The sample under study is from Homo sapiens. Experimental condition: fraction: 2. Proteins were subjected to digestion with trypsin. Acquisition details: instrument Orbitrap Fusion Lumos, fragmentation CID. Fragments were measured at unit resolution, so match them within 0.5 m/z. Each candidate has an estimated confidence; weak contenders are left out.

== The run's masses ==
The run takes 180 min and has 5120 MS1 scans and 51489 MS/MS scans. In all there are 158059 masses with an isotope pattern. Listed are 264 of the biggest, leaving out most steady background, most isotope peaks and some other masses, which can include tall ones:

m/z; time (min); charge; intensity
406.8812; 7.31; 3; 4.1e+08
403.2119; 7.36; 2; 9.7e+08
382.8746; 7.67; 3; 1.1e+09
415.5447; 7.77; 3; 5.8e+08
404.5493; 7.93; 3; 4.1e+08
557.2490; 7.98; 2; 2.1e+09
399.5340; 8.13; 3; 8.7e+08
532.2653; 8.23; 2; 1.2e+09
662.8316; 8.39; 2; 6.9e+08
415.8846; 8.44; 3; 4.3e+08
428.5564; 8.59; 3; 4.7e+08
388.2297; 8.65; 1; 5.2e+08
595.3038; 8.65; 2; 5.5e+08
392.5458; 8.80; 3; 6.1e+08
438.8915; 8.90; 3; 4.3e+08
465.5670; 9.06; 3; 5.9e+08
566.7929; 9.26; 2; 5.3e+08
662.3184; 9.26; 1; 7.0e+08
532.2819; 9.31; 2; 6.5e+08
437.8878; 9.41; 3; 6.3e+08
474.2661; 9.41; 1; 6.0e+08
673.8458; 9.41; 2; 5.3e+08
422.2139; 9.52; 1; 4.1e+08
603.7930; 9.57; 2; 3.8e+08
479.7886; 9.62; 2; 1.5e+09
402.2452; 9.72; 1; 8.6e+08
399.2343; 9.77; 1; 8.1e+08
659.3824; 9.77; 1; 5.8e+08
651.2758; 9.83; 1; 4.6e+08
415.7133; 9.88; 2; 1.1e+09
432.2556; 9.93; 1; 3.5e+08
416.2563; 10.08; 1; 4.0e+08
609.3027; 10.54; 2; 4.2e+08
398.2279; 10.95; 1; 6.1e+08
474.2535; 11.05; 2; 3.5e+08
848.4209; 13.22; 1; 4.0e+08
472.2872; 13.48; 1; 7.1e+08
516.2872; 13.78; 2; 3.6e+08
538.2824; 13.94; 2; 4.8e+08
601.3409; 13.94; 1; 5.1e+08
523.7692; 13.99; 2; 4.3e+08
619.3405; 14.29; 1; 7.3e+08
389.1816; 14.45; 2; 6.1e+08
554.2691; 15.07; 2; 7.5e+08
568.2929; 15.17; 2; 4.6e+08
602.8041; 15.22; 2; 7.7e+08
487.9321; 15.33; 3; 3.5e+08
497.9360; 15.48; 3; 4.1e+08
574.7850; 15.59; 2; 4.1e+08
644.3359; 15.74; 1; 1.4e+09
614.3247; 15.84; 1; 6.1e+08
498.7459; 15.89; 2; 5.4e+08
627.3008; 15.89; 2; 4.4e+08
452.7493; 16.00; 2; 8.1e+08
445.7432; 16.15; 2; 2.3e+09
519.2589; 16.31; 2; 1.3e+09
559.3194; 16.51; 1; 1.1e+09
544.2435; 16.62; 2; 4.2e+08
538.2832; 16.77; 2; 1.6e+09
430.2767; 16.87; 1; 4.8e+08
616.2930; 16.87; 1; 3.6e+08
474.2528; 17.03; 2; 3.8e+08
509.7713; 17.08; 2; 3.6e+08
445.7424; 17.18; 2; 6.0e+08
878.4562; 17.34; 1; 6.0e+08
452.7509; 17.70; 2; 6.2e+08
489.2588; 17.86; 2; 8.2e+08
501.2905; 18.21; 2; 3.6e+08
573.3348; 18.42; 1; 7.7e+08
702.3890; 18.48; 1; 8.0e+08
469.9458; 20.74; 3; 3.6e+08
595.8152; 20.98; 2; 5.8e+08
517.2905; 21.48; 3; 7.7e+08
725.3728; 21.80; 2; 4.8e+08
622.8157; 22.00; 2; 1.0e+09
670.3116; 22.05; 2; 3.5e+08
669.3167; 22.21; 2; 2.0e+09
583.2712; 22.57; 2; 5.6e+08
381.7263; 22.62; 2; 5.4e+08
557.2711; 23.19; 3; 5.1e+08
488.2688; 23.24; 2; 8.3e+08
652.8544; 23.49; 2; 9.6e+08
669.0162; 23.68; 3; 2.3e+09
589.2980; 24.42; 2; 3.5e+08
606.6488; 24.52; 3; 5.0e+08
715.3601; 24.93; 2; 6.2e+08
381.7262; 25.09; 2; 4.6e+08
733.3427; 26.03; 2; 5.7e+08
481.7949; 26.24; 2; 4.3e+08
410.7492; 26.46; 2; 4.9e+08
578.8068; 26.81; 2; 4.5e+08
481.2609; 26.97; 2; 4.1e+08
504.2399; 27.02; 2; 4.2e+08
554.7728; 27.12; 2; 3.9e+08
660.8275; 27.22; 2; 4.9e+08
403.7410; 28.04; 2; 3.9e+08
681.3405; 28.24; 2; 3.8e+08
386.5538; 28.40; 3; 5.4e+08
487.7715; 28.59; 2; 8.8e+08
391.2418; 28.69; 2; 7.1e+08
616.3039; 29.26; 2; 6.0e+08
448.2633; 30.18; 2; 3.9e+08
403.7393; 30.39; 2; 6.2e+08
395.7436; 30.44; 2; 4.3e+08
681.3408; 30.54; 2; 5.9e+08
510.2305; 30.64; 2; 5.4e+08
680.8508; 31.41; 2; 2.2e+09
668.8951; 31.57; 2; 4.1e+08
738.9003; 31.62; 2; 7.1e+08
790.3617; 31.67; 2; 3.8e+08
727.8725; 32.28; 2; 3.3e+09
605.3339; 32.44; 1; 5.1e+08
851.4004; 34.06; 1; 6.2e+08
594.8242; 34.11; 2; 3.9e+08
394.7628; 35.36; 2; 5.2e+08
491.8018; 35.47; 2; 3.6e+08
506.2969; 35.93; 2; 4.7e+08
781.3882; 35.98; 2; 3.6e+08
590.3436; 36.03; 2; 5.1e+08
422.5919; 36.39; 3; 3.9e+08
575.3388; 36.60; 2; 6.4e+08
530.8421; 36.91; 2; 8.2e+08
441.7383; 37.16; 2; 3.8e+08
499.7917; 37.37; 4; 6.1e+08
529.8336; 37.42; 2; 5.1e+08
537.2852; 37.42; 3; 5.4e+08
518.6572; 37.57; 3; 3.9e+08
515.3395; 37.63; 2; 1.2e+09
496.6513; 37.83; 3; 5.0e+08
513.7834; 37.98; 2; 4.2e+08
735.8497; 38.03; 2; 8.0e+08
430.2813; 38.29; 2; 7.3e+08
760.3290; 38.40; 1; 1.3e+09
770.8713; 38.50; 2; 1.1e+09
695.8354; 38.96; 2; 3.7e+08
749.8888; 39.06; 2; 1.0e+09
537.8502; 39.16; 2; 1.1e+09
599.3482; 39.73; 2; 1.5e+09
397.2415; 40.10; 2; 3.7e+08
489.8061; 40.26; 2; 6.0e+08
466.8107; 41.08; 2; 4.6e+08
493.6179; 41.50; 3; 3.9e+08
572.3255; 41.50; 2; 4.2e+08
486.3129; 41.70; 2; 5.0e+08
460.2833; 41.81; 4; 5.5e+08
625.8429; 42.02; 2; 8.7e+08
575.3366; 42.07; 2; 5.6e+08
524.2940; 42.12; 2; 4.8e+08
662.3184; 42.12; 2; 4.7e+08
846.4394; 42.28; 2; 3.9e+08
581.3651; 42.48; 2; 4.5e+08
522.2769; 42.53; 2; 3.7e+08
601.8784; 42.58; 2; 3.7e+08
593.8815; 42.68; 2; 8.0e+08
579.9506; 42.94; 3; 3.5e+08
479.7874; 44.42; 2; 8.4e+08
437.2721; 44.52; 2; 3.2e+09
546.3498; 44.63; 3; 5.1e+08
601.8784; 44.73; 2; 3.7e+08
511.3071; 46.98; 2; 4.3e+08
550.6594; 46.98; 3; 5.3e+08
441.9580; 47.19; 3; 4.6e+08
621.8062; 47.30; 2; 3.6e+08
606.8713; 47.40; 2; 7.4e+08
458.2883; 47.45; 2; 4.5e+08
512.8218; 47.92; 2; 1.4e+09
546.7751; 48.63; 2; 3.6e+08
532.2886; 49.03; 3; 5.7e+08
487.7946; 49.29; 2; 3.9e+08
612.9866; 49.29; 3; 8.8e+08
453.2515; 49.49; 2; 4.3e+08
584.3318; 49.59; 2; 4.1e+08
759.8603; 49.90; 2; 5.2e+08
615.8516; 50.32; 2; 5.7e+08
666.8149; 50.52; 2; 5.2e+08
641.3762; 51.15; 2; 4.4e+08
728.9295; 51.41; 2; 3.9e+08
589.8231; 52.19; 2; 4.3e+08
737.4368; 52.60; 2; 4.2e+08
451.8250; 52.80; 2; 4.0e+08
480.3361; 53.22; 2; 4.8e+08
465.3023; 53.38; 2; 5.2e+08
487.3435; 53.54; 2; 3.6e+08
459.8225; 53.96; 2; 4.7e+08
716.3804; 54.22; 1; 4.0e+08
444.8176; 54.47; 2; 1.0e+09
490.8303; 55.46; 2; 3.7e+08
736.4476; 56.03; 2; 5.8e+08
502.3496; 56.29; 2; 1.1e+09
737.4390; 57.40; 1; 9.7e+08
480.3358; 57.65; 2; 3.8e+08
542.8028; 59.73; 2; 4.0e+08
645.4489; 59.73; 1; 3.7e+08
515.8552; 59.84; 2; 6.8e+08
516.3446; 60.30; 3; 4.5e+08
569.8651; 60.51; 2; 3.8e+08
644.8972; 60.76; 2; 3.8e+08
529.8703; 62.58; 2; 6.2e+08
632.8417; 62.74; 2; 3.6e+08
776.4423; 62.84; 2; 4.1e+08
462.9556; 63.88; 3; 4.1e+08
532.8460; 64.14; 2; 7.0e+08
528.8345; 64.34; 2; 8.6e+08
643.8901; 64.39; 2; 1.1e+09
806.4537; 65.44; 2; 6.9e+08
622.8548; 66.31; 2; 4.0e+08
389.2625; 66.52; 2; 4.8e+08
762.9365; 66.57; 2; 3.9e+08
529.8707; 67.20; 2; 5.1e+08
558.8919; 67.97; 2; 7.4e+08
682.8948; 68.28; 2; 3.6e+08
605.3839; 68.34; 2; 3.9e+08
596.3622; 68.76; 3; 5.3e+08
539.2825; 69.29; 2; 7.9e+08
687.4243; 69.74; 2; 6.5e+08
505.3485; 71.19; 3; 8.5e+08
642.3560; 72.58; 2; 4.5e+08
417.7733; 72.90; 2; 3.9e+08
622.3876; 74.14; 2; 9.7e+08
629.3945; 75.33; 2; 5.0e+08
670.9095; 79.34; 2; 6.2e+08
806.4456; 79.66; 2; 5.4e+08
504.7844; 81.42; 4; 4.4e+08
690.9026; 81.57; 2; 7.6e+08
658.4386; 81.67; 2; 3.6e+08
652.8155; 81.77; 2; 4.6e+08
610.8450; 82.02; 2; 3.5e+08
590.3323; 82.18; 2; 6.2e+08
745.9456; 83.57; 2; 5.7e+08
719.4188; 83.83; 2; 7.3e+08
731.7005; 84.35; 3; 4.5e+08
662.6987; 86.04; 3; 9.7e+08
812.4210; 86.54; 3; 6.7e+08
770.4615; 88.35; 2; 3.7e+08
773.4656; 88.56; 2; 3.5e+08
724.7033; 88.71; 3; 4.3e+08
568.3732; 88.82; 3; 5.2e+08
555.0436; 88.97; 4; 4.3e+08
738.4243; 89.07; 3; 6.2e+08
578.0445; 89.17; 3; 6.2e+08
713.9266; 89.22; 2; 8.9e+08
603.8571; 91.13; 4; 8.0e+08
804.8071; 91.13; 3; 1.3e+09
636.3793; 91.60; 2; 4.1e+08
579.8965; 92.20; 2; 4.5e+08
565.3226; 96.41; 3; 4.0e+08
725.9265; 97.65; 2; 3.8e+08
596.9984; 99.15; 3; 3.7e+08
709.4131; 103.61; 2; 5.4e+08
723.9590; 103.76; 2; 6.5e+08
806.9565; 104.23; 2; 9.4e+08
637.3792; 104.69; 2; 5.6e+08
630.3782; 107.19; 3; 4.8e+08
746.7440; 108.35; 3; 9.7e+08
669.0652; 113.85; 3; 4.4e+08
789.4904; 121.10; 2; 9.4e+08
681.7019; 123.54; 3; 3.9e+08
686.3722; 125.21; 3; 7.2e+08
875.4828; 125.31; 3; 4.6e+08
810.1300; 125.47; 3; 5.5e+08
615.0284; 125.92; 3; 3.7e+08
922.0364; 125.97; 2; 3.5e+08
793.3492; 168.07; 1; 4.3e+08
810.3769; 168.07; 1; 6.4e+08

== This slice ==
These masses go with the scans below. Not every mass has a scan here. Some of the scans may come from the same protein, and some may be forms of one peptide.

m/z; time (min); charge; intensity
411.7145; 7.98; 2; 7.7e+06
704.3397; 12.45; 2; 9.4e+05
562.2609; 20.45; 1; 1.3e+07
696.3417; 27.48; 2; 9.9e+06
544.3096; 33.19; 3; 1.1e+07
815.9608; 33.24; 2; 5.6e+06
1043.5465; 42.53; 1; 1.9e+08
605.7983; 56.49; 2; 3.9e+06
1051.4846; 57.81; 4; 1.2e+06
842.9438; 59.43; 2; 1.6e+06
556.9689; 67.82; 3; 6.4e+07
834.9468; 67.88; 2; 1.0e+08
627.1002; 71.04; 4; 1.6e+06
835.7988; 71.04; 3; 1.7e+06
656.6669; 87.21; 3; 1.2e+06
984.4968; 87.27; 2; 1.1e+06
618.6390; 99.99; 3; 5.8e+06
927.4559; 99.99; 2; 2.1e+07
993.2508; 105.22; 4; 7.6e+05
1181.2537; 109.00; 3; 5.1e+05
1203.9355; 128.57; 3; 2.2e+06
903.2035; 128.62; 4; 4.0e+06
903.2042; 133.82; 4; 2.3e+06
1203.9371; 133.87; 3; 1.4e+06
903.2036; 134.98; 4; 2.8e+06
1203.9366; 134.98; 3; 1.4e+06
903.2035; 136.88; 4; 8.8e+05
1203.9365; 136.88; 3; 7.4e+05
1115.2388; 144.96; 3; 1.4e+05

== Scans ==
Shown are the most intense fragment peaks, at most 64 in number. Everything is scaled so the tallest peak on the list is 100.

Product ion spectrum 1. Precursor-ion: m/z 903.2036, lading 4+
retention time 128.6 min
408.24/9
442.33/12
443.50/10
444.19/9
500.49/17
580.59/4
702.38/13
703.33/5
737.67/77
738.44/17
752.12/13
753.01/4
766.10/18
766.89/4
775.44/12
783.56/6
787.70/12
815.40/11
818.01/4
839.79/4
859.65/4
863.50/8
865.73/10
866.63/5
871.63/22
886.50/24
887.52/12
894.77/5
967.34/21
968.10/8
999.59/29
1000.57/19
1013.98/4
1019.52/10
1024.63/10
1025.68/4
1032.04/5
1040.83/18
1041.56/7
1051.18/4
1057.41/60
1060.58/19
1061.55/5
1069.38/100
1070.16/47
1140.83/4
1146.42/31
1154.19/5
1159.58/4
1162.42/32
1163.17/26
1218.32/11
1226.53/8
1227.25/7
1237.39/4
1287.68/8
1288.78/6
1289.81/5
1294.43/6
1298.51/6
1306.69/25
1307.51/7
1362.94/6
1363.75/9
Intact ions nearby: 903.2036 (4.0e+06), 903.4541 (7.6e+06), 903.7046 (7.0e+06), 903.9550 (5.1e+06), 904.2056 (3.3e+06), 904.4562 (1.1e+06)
What each peak is:
442.33: y4
783.56: y7 +NNL
1024.63: y9 +LQ
752.12: y13^2
787.70: y14^2 +A
967.34: y17^2 +DDE
1040.83: y18^2 +F
1069.38: y19^2 +G
1162.42: y20^2 +W
775.44: y20^3
1362.94: y23^2 +IC[Carbamidomethyl]Q
702.38: b5
815.40: b6 +L
408.24: b6^2
886.50: b7 +A
999.59: b8 +I
500.49: b8^2
1159.58: b9 +C[Carbamidomethyl]
1287.68: b10 +Q
737.67: b11^2 +W
766.10: b12^2 +G
703.33: b5 M+1
887.52: b7 M+1
1000.57: b8 M+1
1025.68: y9 M+1
1288.78: b10 M+1
Peptide call: [TMT6plex]-ETGANLAIC[Carbamidomethyl]QWGFDDEAN[Deamidated]HLLLQNNLPAVR (medium, 70%); alternatively [TMT6plex]-ETGANLAIC[Carbamidomethyl]QWGFDDEANHLLLQ[Deamidated]NNLPAVR (very low, 10%); alternatively [TMT6plex]-ETGANLAIC[Carbamidomethyl]QWGFDDEANHLLLQNN[Deamidated]LPAVR (very low, 5%)
From: T-complex protein 1 subunit epsilon (CCT5, P48643)

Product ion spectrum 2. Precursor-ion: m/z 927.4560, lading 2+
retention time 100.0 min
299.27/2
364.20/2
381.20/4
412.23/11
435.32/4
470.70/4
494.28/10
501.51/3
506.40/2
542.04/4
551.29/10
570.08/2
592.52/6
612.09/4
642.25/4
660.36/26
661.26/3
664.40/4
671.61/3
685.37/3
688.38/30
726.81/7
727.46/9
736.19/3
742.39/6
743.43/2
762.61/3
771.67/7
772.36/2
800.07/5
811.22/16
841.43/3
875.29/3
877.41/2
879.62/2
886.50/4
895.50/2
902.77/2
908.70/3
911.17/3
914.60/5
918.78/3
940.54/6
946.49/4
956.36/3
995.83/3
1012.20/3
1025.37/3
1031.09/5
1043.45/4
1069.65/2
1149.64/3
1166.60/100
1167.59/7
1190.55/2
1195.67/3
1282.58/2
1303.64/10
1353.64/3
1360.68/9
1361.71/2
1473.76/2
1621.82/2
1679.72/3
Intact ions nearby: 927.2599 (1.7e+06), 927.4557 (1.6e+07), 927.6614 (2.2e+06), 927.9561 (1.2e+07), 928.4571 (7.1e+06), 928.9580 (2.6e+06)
What each peak is:
664.40: y5
940.54: y7 +EF
470.70: y7^2
1069.65: y8 +E
1166.60: y9 +P
1303.64: y10 +H
1360.68: y11 +G
1473.76: y12 +L
381.20: b1 +[TMT6plex]-C[Trioxidation]
494.28: b2 +L
551.29: b3 +G
688.38: b4 +H
1043.45: b7 +PEE
1190.55: b8 +F
1353.64: b9 +Y
1679.72: b12 +NLV
1149.64: y9-17
660.36: a4
886.50: a6
1167.59: y9 M+1
1361.71: y11 M+1
Peptide call: [TMT6plex]-C[Trioxidation]LGHPEEFYNLVR (fairly high, 90%)
From: Squalene synthase (FDFT1, P37268)

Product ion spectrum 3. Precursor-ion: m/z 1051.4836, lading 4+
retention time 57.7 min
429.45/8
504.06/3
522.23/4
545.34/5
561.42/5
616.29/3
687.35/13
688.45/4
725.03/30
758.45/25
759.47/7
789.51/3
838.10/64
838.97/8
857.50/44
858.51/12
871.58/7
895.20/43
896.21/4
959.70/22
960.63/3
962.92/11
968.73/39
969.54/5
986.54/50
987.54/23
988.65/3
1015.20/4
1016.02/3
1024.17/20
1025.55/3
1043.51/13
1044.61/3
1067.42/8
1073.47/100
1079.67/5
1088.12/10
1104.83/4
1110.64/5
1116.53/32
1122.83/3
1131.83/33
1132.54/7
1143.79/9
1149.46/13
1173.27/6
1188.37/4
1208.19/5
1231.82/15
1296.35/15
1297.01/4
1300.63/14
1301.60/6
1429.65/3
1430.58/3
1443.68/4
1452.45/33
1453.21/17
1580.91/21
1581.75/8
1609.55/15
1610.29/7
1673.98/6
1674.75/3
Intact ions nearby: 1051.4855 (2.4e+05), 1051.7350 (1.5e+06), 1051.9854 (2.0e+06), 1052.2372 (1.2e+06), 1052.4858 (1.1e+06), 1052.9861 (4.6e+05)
What each peak is:
561.42: y7^2
725.03: y10^2 +PTE
789.51: y11^2 +E
838.10: y12^2 +P
895.20: y13^2 +N
959.70: y14^2 +E
1024.17: y15^2 +E
1088.12: y16^2 +Q
1131.83: y17^2 +S
1188.37: y18^2 +L
1231.82: y19^2 +S
1296.35: y20^2 +E
1452.45: y23^2 +PSQ
968.73: y23^3
1580.91: y25^2 +PC[Carbamidomethyl]
1609.55: y26^2 +G
1073.47: y26^3
1673.98: y27^2 +E
1116.53: y27^3
1149.46: y28^3 +V
545.34: b3 +[TMT6plex]-EGE
687.35: b5 +AA
758.45: b6 +A
857.50: b7 +V
429.45: b7^2
986.54: b8 +E
1043.51: b9 +G
1300.63: b11 +PC[Carbamidomethyl]
1143.79: b20^2
1208.19: b21^2 +E
1025.55: b9-18
688.45: b5 M+1
759.47: b6 M+1
858.51: b7 M+1
987.54: b8 M+1
1044.61: b9 M+1
1301.60: b11 M+1
Peptide call: [TMT6plex]-EGEAAAVEGPC[Carbamidomethyl]PSQESLSQEENPEPTEDERSEEK[TMT6plex] (high, 99%)
From: RNA N(6)-adenosine-methyltransferase METTL16 (METTL16, Q86W50)

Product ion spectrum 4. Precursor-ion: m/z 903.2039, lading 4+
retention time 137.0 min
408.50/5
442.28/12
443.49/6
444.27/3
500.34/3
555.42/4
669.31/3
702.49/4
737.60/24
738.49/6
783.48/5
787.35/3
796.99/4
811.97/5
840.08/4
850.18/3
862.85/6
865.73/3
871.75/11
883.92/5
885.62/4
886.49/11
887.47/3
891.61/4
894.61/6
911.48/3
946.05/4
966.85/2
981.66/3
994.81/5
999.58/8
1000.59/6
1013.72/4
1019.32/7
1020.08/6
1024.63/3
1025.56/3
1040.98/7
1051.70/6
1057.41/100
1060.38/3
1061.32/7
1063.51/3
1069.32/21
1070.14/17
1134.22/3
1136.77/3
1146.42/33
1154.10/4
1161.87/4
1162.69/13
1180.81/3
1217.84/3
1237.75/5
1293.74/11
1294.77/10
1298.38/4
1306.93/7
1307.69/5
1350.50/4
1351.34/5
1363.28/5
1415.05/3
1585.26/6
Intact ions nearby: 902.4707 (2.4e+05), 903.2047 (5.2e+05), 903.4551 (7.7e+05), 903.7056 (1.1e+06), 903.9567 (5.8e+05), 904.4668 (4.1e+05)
What each peak is:
442.28: y4
555.42: y5 +L
669.31: y6 +N
783.48: y7 +N
911.48: y8 +Q
1024.63: y9 +L
1069.32: y19^2
702.49: b5
886.49: b7 +LA
999.58: b8 +I
737.60: b11^2 +C[Carbamidomethyl]QW
1293.74: b21^2
981.66: b8-18
887.47: b7 M+1
1000.59: b8 M+1
Peptide call: [TMT6plex]-ETGANLAIC[Carbamidomethyl]QWGFDDEAN[Deamidated]HLLLQNNLPAVR (fairly high, 90%)
From: T-complex protein 1 subunit epsilon (CCT5, P48643)

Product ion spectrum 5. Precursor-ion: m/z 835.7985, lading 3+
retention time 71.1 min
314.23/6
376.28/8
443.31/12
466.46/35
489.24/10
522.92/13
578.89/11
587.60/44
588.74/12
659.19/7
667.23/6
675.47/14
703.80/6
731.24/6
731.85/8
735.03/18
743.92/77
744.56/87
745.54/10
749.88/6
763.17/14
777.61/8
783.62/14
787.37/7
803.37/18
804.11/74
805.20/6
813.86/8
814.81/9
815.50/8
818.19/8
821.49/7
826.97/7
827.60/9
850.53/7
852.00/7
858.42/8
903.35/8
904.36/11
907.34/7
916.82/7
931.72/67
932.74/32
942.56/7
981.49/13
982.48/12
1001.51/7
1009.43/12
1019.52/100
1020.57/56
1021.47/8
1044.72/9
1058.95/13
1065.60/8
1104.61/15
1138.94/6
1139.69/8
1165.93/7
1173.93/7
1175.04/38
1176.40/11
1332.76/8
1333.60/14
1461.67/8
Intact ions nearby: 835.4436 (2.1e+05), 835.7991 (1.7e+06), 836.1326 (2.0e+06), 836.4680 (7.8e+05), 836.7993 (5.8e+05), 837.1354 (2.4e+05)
What each peak is:
376.28: y1 +K[TMT6plex]
931.72: y4 +PTK[TMT6plex]
466.46: y4^2
1044.72: y5 +I
522.92: y5^2
1173.93: y6 +E
587.60: y6^2
743.92: y9^2 +PTD
852.00: y11^2 +TD
1009.43: y14^2 +SVQ
1058.95: y15^2 +V
489.24: b2 +[TMT6plex]-C[Carbamidomethyl]V
675.47: b4 +SV
803.37: b5 +Q
904.36: b6 +T
1019.52: b7 +D
1332.76: b10 +PTD
1461.67: b11 +E
731.24: b11^2
1065.60: b15^2
735.03: y9-18^2
1001.51: b7-18
827.60: b13-18^2
932.74: y4 M+1
1020.57: b7 M+1
Peptide call: [TMT6plex]-C[Carbamidomethyl]VSVQTDPTDEIPTK[TMT6plex]K[TMT6plex] (high, 99%)
From: Protein SON (SON, P18583)

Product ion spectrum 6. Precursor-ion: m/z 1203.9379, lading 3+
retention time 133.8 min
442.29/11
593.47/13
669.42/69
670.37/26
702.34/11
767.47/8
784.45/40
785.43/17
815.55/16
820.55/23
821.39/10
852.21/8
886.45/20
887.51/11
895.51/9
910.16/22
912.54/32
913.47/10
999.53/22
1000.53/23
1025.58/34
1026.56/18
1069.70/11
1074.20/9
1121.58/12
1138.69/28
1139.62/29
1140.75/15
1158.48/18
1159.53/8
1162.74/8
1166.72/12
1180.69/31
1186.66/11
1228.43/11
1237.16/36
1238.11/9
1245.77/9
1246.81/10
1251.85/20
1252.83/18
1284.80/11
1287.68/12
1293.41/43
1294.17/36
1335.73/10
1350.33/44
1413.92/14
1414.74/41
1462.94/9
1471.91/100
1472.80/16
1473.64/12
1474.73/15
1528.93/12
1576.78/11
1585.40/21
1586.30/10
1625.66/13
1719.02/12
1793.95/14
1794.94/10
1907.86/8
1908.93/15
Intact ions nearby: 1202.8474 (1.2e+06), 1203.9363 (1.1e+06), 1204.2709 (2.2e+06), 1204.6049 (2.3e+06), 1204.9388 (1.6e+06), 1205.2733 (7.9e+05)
The same neutral mass as scan 4, at another charge, but 3 min earlier. A modification may sit on another residue here, which would move the fragments between the two sites. Recurring here: that scan's b5, b7, b8, b21^2, y4 and y6.
What each peak is:
442.29: y4
669.42: y6 +NL
784.45: y7 +N[Deamidated]
912.54: y8 +Q
1025.58: y9 +L
1138.69: y10 +L
1251.85: y11 +L
852.21: y15^2
702.34: b5
815.55: b6 +L
886.45: b7 +A
999.53: b8 +I
1287.68: b10 +C[Carbamidomethyl]Q
1907.86: b15
1293.41: b21^2
1413.92: b23^2 +LQ
767.47: y7-17
895.51: y8-17
1121.58: y10-17
670.37: y6 M+1
785.43: y7 M+1
887.51: b7 M+1
913.47: y8 M+1
1026.56: y9 M+1
1252.83: y11 M+1
Peptide call: [TMT6plex]-ETGANLAIC[Carbamidomethyl]QWGFDDEANHLLLQN[Deamidated]NLPAVR (low, 60%); alternatively [TMT6plex]-ETGANLAIC[Carbamidomethyl]QWGFDDEANHLLLQNN[Deamidated]LPAVR (very low, 35%)
From: T-complex protein 1 subunit epsilon (CCT5, P48643)

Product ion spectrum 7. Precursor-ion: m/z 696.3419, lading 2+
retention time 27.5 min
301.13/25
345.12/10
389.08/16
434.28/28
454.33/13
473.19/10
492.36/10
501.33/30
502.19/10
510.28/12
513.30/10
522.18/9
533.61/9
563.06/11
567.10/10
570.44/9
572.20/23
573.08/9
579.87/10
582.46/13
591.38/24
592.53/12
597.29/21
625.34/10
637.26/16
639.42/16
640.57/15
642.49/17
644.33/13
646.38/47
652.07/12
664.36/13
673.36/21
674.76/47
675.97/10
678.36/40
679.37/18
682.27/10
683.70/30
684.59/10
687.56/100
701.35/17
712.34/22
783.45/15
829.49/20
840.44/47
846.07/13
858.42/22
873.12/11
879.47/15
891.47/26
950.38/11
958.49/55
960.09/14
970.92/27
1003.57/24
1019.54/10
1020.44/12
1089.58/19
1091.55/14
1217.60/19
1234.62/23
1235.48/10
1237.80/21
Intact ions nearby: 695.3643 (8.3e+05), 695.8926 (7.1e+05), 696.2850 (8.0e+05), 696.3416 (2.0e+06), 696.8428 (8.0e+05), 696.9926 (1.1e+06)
What each peak is:
434.28: y3 +MQR
891.47: y7
1020.44: y8 +E
1091.55: y9 +A
301.13: b1 +[TMT6plex]-A
501.33: b3 +AE
701.35: b5 +AE
829.49: b6 +Q
958.49: b7 +E
1089.58: b8 +M
1217.60: b9 +Q
673.36: y5-18 or a5
687.56: p-18^2
502.19: b3 M+1
Peptide call: [TMT6plex]-AAEAEQEMQR (high, 99%)
From: Merlin (NF2, P35240)

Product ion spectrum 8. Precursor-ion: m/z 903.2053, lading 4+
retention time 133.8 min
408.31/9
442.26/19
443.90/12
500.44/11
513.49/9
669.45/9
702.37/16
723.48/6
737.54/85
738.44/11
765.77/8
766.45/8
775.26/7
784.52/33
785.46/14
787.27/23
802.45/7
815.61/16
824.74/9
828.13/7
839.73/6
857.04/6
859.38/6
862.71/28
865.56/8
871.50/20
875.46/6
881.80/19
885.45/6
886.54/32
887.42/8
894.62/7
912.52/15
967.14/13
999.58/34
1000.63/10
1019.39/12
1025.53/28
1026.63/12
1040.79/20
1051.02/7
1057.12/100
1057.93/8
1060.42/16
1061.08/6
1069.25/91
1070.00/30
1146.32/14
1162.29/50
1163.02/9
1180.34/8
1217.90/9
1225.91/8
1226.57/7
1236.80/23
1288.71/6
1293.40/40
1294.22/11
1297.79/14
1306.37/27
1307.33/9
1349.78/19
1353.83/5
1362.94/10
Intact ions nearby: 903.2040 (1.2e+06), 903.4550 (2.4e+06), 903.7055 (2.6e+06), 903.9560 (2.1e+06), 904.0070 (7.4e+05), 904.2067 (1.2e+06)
Same precursor as scan 4, but 3 min earlier. A modification may sit on another residue here, which would move the fragments between the two sites. The peaks in common include that scan's b5, b7, b8, b11^2, b21^2, y4, y6 and y19^2.
What each peak is:
442.26: y4
669.45: y6 +NL
784.52: y7 +N[Deamidated]
912.52: y8 +Q
1025.53: y9 +L
513.49: y9^2
967.14: y17^2
1040.79: y18^2 +F
1069.25: y19^2 +G
1162.29: y20^2 +W
775.26: y20^3
1306.37: y22^2 +C[Carbamidomethyl]Q
1362.94: y23^2 +I
1051.02: y28^3
702.37: b5
815.61: b6 +L
886.54: b7 +A
443.90: b7^2
999.58: b8 +I
737.54: b11^2 +C[Carbamidomethyl]QW
1180.34: b19^2
1236.80: b20^2 +L
1293.40: b21^2 +L
1349.78: b22^2 +L
766.45: y7-18
894.62: y8-18
1353.83: y23-18^2
785.46: y7 M+1
887.42: b7 M+1
1000.63: b8 M+1
1026.63: y9 M+1
Peptide call: [TMT6plex]-ETGANLAIC[Carbamidomethyl]QWGFDDEANHLLLQN[Deamidated]NLPAVR (fairly high, 85%); alternatively [TMT6plex]-ETGANLAIC[Carbamidomethyl]QWGFDDEANHLLLQNN[Deamidated]LPAVR (very low, 15%)
From: T-complex protein 1 subunit epsilon (CCT5, P48643)

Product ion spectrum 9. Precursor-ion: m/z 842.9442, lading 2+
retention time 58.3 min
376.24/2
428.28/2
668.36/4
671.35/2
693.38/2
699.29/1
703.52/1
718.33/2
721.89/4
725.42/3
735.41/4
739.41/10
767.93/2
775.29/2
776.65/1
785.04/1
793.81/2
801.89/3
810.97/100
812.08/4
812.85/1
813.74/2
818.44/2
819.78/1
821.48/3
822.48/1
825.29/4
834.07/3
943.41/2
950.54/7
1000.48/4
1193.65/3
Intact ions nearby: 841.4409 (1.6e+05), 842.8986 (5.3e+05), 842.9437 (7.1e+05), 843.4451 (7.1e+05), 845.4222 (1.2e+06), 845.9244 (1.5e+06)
What each peak is:
376.24: y1 +K[TMT6plex]
950.54: y7
1193.65: y9 +QD
735.41: b4
718.33: b4-17
834.07: p-18^2
Peptide call: [TMT6plex]-M[Oxidation]DQDSLSSSLK[TMT6plex] (fairly high, 90%)
From: Squalene synthase (FDFT1, P37268)

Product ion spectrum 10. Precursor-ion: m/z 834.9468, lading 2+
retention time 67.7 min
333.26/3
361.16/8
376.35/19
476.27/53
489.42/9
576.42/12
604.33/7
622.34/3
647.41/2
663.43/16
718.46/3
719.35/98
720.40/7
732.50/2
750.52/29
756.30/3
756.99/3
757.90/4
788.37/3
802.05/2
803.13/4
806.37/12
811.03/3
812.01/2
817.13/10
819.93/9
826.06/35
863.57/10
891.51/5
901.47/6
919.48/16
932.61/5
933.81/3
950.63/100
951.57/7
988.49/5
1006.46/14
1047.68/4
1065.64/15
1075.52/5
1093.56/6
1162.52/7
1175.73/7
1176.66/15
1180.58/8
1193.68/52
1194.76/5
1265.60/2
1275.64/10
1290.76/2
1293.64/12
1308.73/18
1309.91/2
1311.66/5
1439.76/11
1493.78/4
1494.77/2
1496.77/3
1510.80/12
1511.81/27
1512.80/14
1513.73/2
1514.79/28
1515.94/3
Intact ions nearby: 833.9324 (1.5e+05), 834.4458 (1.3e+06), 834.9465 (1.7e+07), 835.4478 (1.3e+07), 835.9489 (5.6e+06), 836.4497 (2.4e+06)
Against scan 9, this peptide measures about 15.99 Da lighter. Recurring here: that scan's y1, y7 and y9. Shifted by that mass: scan 9's b4 to 719.35.
What each peak is:
376.35: y1 +K[TMT6plex]
489.42: y2 +L
576.42: y3 +S
663.43: y4 +S
750.52: y5 +S
863.57: y6 +L
950.63: y7 +S
1065.64: y8 +D
1193.68: y9 +Q
1308.73: y10 +D
361.16: b1 +[TMT6plex]-M
476.27: b2 +D
604.33: b3 +Q
719.35: b4 +D
806.37: b5 +S
919.48: b6 +L
1006.46: b7 +S
1093.56: b8 +S
1180.58: b9 +S
1293.64: b10 +L
732.50: y5-18
932.61: y7-18
1047.68: y8-18
1175.73: y9-18
1176.66: y9-17
1290.76: y10-18
788.37: b5-18
901.47: b6-18
988.49: b7-18
1075.52: b8-18
1162.52: b9-18
1275.64: b10-18
333.26: a1
891.51: a6
1265.60: a10
826.06: p-18^2
720.40: b4 M+1
933.81: y7-18 M+1
951.57: y7 M+1
1194.76: y9 M+1
1309.91: y10 M+1
Peptide call: [TMT6plex]-MDQDSLSSSLK[TMT6plex] (high, 99%)
From: Squalene synthase (FDFT1, P37268)

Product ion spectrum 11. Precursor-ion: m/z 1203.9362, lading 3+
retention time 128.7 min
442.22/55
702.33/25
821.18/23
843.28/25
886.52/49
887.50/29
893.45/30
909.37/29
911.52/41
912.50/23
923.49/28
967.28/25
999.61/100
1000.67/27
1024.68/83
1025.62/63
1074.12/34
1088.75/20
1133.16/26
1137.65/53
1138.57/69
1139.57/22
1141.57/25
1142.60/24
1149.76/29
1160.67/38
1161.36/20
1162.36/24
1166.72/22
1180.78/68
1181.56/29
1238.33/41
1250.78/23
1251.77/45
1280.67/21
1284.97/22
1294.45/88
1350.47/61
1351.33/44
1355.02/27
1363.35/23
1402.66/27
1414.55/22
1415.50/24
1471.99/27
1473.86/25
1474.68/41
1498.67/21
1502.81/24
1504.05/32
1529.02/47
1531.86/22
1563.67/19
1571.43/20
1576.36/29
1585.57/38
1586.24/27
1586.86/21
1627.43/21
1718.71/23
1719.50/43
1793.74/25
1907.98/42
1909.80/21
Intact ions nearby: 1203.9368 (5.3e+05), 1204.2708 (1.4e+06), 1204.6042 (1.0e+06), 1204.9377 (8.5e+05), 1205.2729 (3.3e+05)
Same neutral mass as scan 4, in a different charge state, but 8 min earlier. Shared peaks include scan 4's b5, b7, b8, y4, y8 and y9.
What each peak is:
442.22: y4
911.52: y8
1024.68: y9 +L
1137.65: y10 +L
1250.78: y11 +L
1502.81: y13 +N[Deamidated]H
909.37: y16^2 +DEA
967.28: y17^2 +D
1162.36: y20^2 +WGF
702.33: b5
886.52: b7 +LA
999.61: b8 +I
1473.86: b11 +C[Carbamidomethyl]QW
1907.98: b15
1180.78: b19^2
1350.47: b22^2 +LLL
1414.55: b23^2 +Q
1718.71: b29^2
893.45: y8-18
1141.57: b9-18
887.50: b7 M+1
912.50: y8 M+1
1000.67: b8 M+1
1025.62: y9 M+1
Peptide call: [TMT6plex]-ETGANLAIC[Carbamidomethyl]QWGFDDEAN[Deamidated]HLLLQNNLPAVR (fairly high, 85%)
From: T-complex protein 1 subunit epsilon (CCT5, P48643)

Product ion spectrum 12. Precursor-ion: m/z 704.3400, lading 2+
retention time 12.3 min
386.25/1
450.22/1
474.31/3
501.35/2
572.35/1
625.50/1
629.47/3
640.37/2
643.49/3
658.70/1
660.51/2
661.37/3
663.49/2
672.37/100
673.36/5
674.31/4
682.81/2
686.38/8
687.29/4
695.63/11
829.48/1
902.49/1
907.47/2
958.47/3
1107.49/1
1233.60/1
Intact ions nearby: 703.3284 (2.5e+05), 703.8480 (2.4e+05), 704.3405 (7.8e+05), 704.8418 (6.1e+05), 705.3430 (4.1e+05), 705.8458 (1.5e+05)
Relative to scan 7, the neutral mass is about 16.00 Da heavier. Recurring here: scan 7's b3, b6 and b7. Shifted by that mass: scan 7's b9 to 1233.60, y3 to 450.22.
What each peak is:
450.22: y3 +M[Oxidation]QR
501.35: b3 +[TMT6plex]-AAE
572.35: b4 +A
829.48: b6 +EQ
958.47: b7 +E
1233.60: b9 +M[Oxidation]Q
695.63: p-18^2
Peptide call: [TMT6plex]-AAEAEQEM[Oxidation]QR (fairly high, 90%)
From: Merlin (NF2, P35240)

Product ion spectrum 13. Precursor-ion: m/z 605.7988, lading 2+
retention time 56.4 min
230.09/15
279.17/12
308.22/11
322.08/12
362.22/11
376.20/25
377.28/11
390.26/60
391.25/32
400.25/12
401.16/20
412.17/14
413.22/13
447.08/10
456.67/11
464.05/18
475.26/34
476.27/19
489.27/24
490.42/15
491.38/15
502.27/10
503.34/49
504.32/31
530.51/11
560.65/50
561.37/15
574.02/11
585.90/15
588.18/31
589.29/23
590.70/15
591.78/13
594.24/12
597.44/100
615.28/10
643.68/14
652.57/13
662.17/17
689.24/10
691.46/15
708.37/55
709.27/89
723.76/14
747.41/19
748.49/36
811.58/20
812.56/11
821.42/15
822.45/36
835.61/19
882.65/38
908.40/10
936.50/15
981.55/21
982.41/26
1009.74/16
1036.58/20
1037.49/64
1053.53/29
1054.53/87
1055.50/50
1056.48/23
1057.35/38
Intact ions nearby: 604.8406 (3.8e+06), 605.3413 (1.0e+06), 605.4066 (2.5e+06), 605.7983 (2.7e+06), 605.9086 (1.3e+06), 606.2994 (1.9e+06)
What each peak is:
464.05: y3 +C[Carbamidomethyl]ER
708.37: y5 +PF
821.42: y6 +I
390.26: b1 +[TMT6plex]-C[Carbamidomethyl]
503.34: b2 +I
747.41: b4 +PF
1036.58: b6 +C[Carbamidomethyl]E
594.24: y4-17
362.22: a1
475.26: a2
Peptide call: [TMT6plex]-C[Carbamidomethyl]IPFC[Carbamidomethyl]ER (fairly high, 85%)
From: Disintegrin and metalloproteinase domain-containing protein 17 (ADAM17, P78536)

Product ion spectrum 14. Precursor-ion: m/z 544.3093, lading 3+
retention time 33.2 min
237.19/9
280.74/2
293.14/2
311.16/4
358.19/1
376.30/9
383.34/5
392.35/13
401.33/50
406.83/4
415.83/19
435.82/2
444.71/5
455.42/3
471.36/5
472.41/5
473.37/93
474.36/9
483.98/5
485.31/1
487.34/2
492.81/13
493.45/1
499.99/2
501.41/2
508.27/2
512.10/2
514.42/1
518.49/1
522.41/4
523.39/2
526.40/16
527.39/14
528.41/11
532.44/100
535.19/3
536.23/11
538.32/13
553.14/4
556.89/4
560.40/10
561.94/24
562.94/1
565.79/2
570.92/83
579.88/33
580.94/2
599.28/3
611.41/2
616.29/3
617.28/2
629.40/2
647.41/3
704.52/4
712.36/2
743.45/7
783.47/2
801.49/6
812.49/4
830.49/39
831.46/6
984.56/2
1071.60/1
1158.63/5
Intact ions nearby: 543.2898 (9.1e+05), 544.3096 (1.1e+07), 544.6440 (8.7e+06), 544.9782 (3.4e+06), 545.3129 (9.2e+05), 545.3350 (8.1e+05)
What each peak is:
376.30: y1 +K[TMT6plex]
473.37: y2 +P
237.19: y2^2
560.40: y3 +S
647.41: y4 +S
704.52: y5 +G
801.49: y6 +P
401.33: y6^2
444.71: y7^2 +S
471.36: b2 +[TMT6plex]-QI
743.45: b5 +ASN
830.49: b6 +S
415.83: b6^2
1158.63: b10
579.88: b10^2
392.35: y6-18^2
812.49: b6-18
406.83: b6-18^2
483.98: b8-18^2
570.92: b10-18^2
492.81: b8^2 or y8-18^2
536.23: b9^2 or y9-18^2
538.32: p-18^3
474.36: y2 M+1
831.46: b6 M+1
Peptide call: [TMT6plex]-QIASNSPGSSPK[TMT6plex] (high, 99%)
From: Protein TANC1 (TANC1, Q9C0D5)

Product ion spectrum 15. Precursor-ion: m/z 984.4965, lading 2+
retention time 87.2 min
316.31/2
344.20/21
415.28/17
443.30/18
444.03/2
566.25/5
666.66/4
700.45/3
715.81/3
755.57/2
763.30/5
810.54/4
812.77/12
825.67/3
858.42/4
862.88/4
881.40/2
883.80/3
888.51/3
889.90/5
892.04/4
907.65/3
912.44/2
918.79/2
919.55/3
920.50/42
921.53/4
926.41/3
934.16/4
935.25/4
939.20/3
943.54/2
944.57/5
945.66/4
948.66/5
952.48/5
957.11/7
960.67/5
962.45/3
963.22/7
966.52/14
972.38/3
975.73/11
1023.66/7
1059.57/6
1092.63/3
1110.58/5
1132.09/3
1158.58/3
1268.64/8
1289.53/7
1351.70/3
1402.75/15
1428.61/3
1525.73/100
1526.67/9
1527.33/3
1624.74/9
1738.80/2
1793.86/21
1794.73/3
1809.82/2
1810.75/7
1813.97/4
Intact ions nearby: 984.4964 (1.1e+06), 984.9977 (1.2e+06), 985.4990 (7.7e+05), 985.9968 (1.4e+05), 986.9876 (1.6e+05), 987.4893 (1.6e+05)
What each peak is:
566.25: y4
810.54: y6 +MI
966.52: y8 +GV
1023.66: y9 +G
1110.58: y10 +S
1268.64: y12 +GT
1428.61: y13 +C[Carbamidomethyl]
1525.73: y14 +P
763.30: y14^2
1624.74: y15 +V
812.77: y15^2
344.20: b1 +[TMT6plex]-N
443.30: b2 +V
700.45: b4 +PC[Carbamidomethyl]
858.42: b6 +GT
1059.57: b9 +SGG
1158.58: b10 +V
1289.53: b11 +M
1402.75: b12 +I
1793.86: b15 +YID
1092.63: y10-18
316.31: a1
415.28: a2
975.73: p-18^2
1526.67: y14 M+1
1794.73: b15 M+1
Peptide call: [TMT6plex]-NVPC[Carbamidomethyl]GTSGGVMIYIDR (high, 99%)
From: Erlin-1 (ERLIN1, O75477)

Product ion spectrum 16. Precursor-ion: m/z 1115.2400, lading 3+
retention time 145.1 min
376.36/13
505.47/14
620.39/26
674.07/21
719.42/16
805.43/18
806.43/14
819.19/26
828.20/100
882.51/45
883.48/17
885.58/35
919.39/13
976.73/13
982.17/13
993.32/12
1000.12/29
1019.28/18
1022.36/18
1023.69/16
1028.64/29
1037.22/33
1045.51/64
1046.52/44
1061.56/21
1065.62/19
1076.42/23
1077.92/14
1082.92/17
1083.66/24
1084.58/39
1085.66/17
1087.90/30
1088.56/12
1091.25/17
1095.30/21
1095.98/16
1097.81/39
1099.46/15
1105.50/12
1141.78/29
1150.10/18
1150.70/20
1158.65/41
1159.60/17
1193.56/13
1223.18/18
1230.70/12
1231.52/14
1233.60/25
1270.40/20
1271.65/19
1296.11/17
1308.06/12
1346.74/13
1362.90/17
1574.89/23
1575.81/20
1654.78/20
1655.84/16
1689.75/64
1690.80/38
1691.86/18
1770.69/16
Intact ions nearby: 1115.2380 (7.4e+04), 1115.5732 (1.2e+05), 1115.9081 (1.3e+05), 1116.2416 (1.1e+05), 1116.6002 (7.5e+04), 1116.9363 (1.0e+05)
What each peak is:
376.36: y1 +K[TMT6plex]
505.47: y2 +E
620.39: y3 +D
719.42: y4 +V
882.51: y5 +Y
1045.51: y6 +Y
1158.65: y7 +I
1271.65: y8 +L
1654.78: y12
828.20: y12^2
885.58: y13^2 +D
1270.40: y20^2
805.43: b5
919.39: b6 +N
1105.50: b8 +GE
1233.60: b9 +Q
1346.74: b10 +L
1574.89: b12 +DL
1689.75: b13 +D
1037.22: b17^2
1150.10: b19^2 +LI
1231.52: b20^2 +Y
1362.90: b22^2 +YV
1088.56: b8-17
1084.58: b18-18^2
883.48: y5 M+1
1046.52: y6 M+1
1159.60: y7 M+1
1575.81: b12 M+1
1655.84: y12 M+1
1690.80: b13 M+1
Peptide call: [TMT6plex]-M[Oxidation]DLTVNGEQLDLDPGQTLIYYVDEK[TMT6plex] (high, 99%)
From: Epithelial cell adhesion molecule (EPCAM, P16422)

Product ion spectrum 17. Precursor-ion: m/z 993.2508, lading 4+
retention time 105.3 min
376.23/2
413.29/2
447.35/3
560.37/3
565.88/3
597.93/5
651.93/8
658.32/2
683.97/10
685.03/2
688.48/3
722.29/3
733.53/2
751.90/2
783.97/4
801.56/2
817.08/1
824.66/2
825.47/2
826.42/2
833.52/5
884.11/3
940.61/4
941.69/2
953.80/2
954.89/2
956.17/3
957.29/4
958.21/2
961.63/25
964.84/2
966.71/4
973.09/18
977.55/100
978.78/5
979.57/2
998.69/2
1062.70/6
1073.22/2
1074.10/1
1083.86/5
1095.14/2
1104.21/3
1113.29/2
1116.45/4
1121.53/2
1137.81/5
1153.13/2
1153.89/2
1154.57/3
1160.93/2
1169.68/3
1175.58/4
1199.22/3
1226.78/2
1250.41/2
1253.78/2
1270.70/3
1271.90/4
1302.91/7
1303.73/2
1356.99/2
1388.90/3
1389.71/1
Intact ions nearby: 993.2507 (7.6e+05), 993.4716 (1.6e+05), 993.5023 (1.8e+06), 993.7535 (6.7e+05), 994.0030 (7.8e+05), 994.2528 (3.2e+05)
What each peak is:
447.35: y2 +AK[TMT6plex]
560.37: y3 +I
688.48: y4 +Q
825.47: y5 +H
940.61: y6 +D
1154.57: y8 +DV
1302.91: y22^2
1388.90: y24^2 +GD
722.29: b4
597.93: b6^2 +K[TMT6plex]D
683.97: b8^2 +GD
733.53: b9^2 +V
783.97: b10^2 +T
833.52: b11^2 +V
884.11: b12^2 +T
998.69: b14^2 +ND
1113.29: b17^2 +GAT
941.69: y6 M+1
Peptide call: [TMT6plex]-M[Oxidation]MVDK[TMT6plex]DGDVTVTNDGATILSMM[Oxidation]DVDHQIAK[TMT6plex] (very low, 35%); alternatively [TMT6plex]-M[Oxidation]MVDK[TMT6plex]DGDVTVTNDGATILSM[Oxidation]MDVDHQIAK[TMT6plex] (very low, 30%); alternatively [TMT6plex]-MM[Oxidation]VDK[TMT6plex]DGDVTVTNDGATILSMM[Oxidation]DVDHQIAK[TMT6plex] (very low, 15%); alternatively [TMT6plex]-MM[Oxidation]VDK[TMT6plex]DGDVTVTNDGATILSM[Oxidation]MDVDHQIAK[TMT6plex] (very low, 15%)
From: T-complex protein 1 subunit epsilon (CCT5, P48643)

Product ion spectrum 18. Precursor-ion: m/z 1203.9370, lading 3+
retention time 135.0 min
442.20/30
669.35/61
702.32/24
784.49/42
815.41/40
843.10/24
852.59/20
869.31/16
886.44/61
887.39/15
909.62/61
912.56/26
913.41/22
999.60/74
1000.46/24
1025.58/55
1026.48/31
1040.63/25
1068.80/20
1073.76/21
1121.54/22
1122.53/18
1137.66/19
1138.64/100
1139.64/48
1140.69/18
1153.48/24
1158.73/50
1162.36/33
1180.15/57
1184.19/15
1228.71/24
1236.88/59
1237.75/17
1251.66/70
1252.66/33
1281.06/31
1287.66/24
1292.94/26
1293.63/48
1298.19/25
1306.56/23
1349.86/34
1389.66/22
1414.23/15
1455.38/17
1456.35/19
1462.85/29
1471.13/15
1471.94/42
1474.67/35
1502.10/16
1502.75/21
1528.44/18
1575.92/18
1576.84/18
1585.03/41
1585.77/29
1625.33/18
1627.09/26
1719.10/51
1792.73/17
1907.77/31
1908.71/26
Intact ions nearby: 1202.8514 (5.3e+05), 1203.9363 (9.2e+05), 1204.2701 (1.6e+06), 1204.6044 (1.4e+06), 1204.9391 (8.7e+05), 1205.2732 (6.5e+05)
The same precursor as scan 11, but 6 min later. A modification may sit on another residue here, which would move the fragments between the two sites. Recurring here: that scan's b5, b7, b8, b15, y4, y16^2 and y20^2.
What each peak is:
442.20: y4
669.35: y6 +NL
784.49: y7 +N[Deamidated]
912.56: y8 +Q
1025.58: y9 +L
1138.64: y10 +L
1251.66: y11 +L
909.62: y16^2
1040.63: y18^2 +FD
1162.36: y20^2 +WG
1306.56: y22^2 +C[Carbamidomethyl]Q
702.32: b5
815.41: b6 +L
886.44: b7 +A
999.60: b8 +I
1287.66: b10 +C[Carbamidomethyl]Q
1792.73: b14
1907.77: b15 +D
1180.15: b19^2
1236.88: b20^2 +L
1292.94: b21^2 +L
1349.86: b22^2 +L
1471.13: b24^2 +QN[Deamidated]
1528.44: b25^2 +N
1585.03: b26^2 +L
1121.54: y10-17
843.10: y15-18^2
1389.66: y24-17^2 or y24-18^2
1502.75: y13 or a12
1575.92: y28^2 or b26-18^2
887.39: b7 M+1
1000.46: b8 M+1
1026.48: y9 M+1
1122.53: y10-17 M+1
1139.64: y10 M+1
1252.66: y11 M+1
1908.71: b15 M+1
Peptide call: [TMT6plex]-ETGANLAIC[Carbamidomethyl]QWGFDDEANHLLLQN[Deamidated]NLPAVR (fairly high, 95%)
From: T-complex protein 1 subunit epsilon (CCT5, P48643)

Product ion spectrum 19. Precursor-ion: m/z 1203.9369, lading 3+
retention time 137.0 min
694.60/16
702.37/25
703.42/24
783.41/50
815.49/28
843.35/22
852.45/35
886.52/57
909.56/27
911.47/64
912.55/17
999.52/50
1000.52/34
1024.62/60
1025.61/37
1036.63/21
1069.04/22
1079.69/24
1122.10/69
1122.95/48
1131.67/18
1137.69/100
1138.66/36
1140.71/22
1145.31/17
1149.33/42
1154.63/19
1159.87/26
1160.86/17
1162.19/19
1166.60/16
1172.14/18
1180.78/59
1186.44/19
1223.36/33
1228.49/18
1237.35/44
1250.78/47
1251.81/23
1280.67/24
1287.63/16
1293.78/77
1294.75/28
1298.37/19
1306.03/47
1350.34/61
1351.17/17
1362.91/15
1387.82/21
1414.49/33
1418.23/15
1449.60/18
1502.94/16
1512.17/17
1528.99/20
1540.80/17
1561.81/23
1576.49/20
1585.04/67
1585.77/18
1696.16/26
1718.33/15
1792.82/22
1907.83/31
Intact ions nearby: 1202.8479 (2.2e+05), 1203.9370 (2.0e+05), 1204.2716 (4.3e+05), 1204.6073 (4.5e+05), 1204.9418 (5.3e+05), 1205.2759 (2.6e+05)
The same precursor as scan 18, but 2 min later. A modification may sit on another residue here, which would move the fragments between the two sites. Shared peaks include that scan's b10, b14, b15, b20^2, b22^2, b26^2, y16^2 and y20^2.
What each peak is:
783.41: y7
911.47: y8 +Q
1024.62: y9 +L
1137.69: y10 +L
1250.78: y11 +L
1387.82: y12 +H
694.60: y12^2
1502.94: y13 +N[Deamidated]
852.45: y15^2 +EA
909.56: y16^2 +D
1069.04: y19^2 +GFD
1162.19: y20^2 +W
1306.03: y22^2 +C[Carbamidomethyl]Q
1362.91: y23^2 +I
1512.17: y26^2 +NLA
702.37: b5
815.49: b6 +L
886.52: b7 +A
999.52: b8 +I
1287.63: b10 +C[Carbamidomethyl]Q
1792.82: b14
1907.83: b15 +D
1180.78: b19^2
1237.35: b20^2 +L
1293.78: b21^2 +L
1350.34: b22^2 +L
1414.49: b23^2 +Q
1585.04: b26^2 +NNL
1718.33: b29^2 +PAV
912.55: y8 M+1
1000.52: b8 M+1
1025.61: y9 M+1
1138.66: y10 M+1
1251.81: y11 M+1
Peptide call: [TMT6plex]-ETGANLAIC[Carbamidomethyl]QWGFDDEAN[Deamidated]HLLLQNNLPAVR (high, 98%)
From: T-complex protein 1 subunit epsilon (CCT5, P48643)

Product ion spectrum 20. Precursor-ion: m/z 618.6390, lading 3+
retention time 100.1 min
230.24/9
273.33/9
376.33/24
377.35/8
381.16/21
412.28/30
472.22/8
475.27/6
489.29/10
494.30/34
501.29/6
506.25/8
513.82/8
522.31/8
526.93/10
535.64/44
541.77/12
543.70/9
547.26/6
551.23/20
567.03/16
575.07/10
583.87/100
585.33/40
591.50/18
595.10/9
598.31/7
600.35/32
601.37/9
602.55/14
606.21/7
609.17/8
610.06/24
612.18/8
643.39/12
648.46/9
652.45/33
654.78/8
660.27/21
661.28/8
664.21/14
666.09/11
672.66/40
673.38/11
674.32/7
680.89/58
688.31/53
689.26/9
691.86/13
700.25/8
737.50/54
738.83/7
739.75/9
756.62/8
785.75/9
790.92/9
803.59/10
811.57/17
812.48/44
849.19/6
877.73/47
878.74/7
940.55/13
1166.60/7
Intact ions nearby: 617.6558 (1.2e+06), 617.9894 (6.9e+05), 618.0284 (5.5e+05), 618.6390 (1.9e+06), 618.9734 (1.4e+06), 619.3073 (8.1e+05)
Same neutral mass as scan 2, at another charge and at about the same time. Recurring here: scan 2's b1, b2, b3, b4, y5, y7 and y9.
What each peak is:
501.29: y4
664.21: y5 +Y
811.57: y6 +F
940.55: y7 +E
535.64: y8^2 +E
1166.60: y9 +P
583.87: y9^2
652.45: y10^2 +H
680.89: y11^2 +G
737.50: y12^2 +L
381.16: b1 +[TMT6plex]-C[Trioxidation]
494.30: b2 +L
551.23: b3 +G
688.31: b4 +H
522.31: b7^2 +PEE
790.92: b11^2
643.39: y10-18^2
689.26: b4 M+1
Peptide call: [TMT6plex]-C[Trioxidation]LGHPEEFYNLVR (fairly high, 90%)
From: Squalene synthase (FDFT1, P37268)

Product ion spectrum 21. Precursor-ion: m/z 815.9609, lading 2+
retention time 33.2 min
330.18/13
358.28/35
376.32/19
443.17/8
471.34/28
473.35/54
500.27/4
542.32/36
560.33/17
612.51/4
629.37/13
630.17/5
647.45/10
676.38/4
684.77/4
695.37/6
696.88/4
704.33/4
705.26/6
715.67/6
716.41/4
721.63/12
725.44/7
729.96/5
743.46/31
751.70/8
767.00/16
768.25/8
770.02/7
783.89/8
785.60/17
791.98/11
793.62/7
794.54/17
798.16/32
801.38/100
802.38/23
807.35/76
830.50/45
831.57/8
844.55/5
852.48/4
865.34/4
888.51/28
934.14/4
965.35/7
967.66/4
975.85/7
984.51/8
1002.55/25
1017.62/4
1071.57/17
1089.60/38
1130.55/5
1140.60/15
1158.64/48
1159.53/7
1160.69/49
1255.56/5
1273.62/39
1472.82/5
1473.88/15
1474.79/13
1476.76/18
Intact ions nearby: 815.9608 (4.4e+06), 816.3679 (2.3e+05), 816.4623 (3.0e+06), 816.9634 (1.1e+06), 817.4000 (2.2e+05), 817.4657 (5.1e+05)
The same neutral mass as scan 14, in a different charge state and at about the same time. The peaks in common include that scan's b6, b10, y1, y2, y3, y4, y5 and y6.
What each peak is:
376.32: y1 +K[TMT6plex]
473.35: y2 +P
560.33: y3 +S
647.45: y4 +S
704.33: y5 +G
801.38: y6 +P
888.51: y7 +S
1002.55: y8 +N
1089.60: y9 +S
1160.69: y10 +A
1273.62: y11 +I
358.28: b1 +[TMT6plex]-Q
471.34: b2 +I
542.32: b3 +A
629.37: b4 +S
743.46: b5 +N
830.50: b6 +S
984.51: b8 +PG
1071.57: b9 +S
1158.64: b10 +S
612.51: b4-17
725.44: b5-18
967.66: b8-17
1140.60: b10-18
330.18: a1
1130.55: a10
807.35: p-18^2
630.17: b4 M+1
802.38: y6 M+1
831.57: b6 M+1
1159.53: b10 M+1
Peptide call: [TMT6plex]-QIASNSPGSSPK[TMT6plex] (high, 99%)
From: Protein TANC1 (TANC1, Q9C0D5)

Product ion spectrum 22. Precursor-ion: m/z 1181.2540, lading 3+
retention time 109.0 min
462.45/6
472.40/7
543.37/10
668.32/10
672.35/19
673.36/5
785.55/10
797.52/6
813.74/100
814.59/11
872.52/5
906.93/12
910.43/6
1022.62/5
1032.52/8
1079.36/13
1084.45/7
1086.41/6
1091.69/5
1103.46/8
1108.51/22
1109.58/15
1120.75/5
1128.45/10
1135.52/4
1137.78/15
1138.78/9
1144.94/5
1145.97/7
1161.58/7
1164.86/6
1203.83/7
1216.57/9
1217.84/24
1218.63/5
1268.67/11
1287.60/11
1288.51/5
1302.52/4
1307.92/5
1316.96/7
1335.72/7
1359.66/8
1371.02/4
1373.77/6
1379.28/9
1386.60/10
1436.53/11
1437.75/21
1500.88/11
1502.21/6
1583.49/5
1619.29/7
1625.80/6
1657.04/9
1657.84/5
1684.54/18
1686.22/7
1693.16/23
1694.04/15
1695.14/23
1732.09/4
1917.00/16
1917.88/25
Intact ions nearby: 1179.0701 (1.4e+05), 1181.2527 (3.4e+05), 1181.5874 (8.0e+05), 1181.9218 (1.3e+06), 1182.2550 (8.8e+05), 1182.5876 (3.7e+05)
What each peak is:
668.32: y5
797.52: y6 +E
910.43: y7 +L
1108.51: y9 +PT
1268.67: y10 +C[Carbamidomethyl]
1625.80: y11 +K[TMT6plex]
906.93: y13^2 +AD
1335.72: y21^2
1379.28: y22^2 +S
472.40: b4
543.37: b5 +A
672.35: b6 +E
785.55: b7 +I
872.52: b8 +S
1032.52: b9 +C[Carbamidomethyl]
1103.46: b10 +A
1216.57: b11 +L
1287.60: b12 +A
1386.60: b13 +V
1917.00: b18
1137.78: b19^2 +K[TMT6plex]
1217.84: b20^2 +C[Carbamidomethyl]
1316.96: b22^2 +PT
1437.75: b24^2 +LE
1583.49: b26^2 +QY
1684.54: b28^2 +AM
813.74: y19^3 or y11^2
1128.45: y17^2 or b19-18^2
673.36: b6 M+1
1109.58: y9 M+1
1288.51: b12 M+1
Peptide call: [TMT6plex]-GGGAAEISC[Carbamidomethyl]ALAVSQEADK[TMT6plex]C[Carbamidomethyl]PTLEQYAMR (high, 99%)
From: T-complex protein 1 subunit epsilon (CCT5, P48643)

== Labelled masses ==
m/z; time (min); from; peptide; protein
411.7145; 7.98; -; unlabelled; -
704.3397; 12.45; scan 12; [TMT6plex]-AAEAEQEM[Oxidation]QR; NF2
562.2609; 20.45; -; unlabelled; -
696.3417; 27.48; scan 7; [TMT6plex]-AAEAEQEMQR; NF2
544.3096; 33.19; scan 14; [TMT6plex]-QIASNSPGSSPK[TMT6plex]; TANC1
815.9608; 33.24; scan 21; [TMT6plex]-QIASNSPGSSPK[TMT6plex]; TANC1
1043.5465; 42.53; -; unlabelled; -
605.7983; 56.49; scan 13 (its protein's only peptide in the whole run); [TMT6plex]-C[Carbamidomethyl]IPFC[Carbamidomethyl]ER; ADAM17 (rests on one peptide)
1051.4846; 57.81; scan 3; [TMT6plex]-EGEAAAVEGPC[Carbamidomethyl]PSQESLSQEENPEPTEDERSEEK[TMT6plex]; METTL16
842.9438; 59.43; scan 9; [TMT6plex]-M[Oxidation]DQDSLSSSLK[TMT6plex]; FDFT1
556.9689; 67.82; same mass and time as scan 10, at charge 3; [TMT6plex]-MDQDSLSSSLK[TMT6plex]; FDFT1
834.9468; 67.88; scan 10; [TMT6plex]-MDQDSLSSSLK[TMT6plex]; FDFT1
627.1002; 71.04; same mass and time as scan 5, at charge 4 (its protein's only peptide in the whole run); [TMT6plex]-C[Carbamidomethyl]VSVQTDPTDEIPTK[TMT6plex]K[TMT6plex]; SON (rests on one peptide)
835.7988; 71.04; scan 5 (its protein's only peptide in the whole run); [TMT6plex]-C[Carbamidomethyl]VSVQTDPTDEIPTK[TMT6plex]K[TMT6plex]; SON (rests on one peptide)
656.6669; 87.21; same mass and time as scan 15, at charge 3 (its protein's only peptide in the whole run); [TMT6plex]-NVPC[Carbamidomethyl]GTSGGVMIYIDR; ERLIN1 (rests on one peptide)
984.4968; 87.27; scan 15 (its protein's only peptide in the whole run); [TMT6plex]-NVPC[Carbamidomethyl]GTSGGVMIYIDR; ERLIN1 (rests on one peptide)
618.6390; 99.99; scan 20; [TMT6plex]-C[Trioxidation]LGHPEEFYNLVR; FDFT1
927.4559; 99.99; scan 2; [TMT6plex]-C[Trioxidation]LGHPEEFYNLVR; FDFT1
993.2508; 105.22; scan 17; [TMT6plex]-M[Oxidation]MVDK[TMT6plex]DGDVTVTNDGATILSMM[Oxidation]DVDHQIAK[TMT6plex] (site uncertain); CCT5
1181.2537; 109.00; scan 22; [TMT6plex]-GGGAAEISC[Carbamidomethyl]ALAVSQEADK[TMT6plex]C[Carbamidomethyl]PTLEQYAMR; CCT5
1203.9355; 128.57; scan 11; [TMT6plex]-ETGANLAIC[Carbamidomethyl]QWGFDDEAN[Deamidated]HLLLQNNLPAVR; CCT5
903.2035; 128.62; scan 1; [TMT6plex]-ETGANLAIC[Carbamidomethyl]QWGFDDEAN[Deamidated]HLLLQNNLPAVR (site uncertain); CCT5
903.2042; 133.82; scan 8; [TMT6plex]-ETGANLAIC[Carbamidomethyl]QWGFDDEANHLLLQN[Deamidated]NLPAVR (site uncertain); CCT5
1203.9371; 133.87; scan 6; [TMT6plex]-ETGANLAIC[Carbamidomethyl]QWGFDDEANHLLLQN[Deamidated]NLPAVR (site uncertain); CCT5
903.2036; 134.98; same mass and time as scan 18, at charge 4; [TMT6plex]-ETGANLAIC[Carbamidomethyl]QWGFDDEANHLLLQN[Deamidated]NLPAVR; CCT5
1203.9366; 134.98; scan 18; [TMT6plex]-ETGANLAIC[Carbamidomethyl]QWGFDDEANHLLLQN[Deamidated]NLPAVR; CCT5
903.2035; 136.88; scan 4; [TMT6plex]-ETGANLAIC[Carbamidomethyl]QWGFDDEAN[Deamidated]HLLLQNNLPAVR; CCT5
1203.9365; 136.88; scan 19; [TMT6plex]-ETGANLAIC[Carbamidomethyl]QWGFDDEAN[Deamidated]HLLLQNNLPAVR; CCT5
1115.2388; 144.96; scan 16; [TMT6plex]-M[Oxidation]DLTVNGEQLDLDPGQTLIYYVDEK[TMT6plex]; EPCAM

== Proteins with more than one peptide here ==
- Scans 1, 4, 6, 8, 11, 17, 18, 19 and 22: 3 peptides of T-complex protein 1 subunit epsilon (CCT5, P48643). These scans cover residues 60-89, 294-323 and 421-449 of its 541 residues.
- Scans 2, 9, 10 and 20: 2 peptides of Squalene synthase (FDFT1, P37268). These scans cover residues 6-18 and 31-41 of its 417 residues.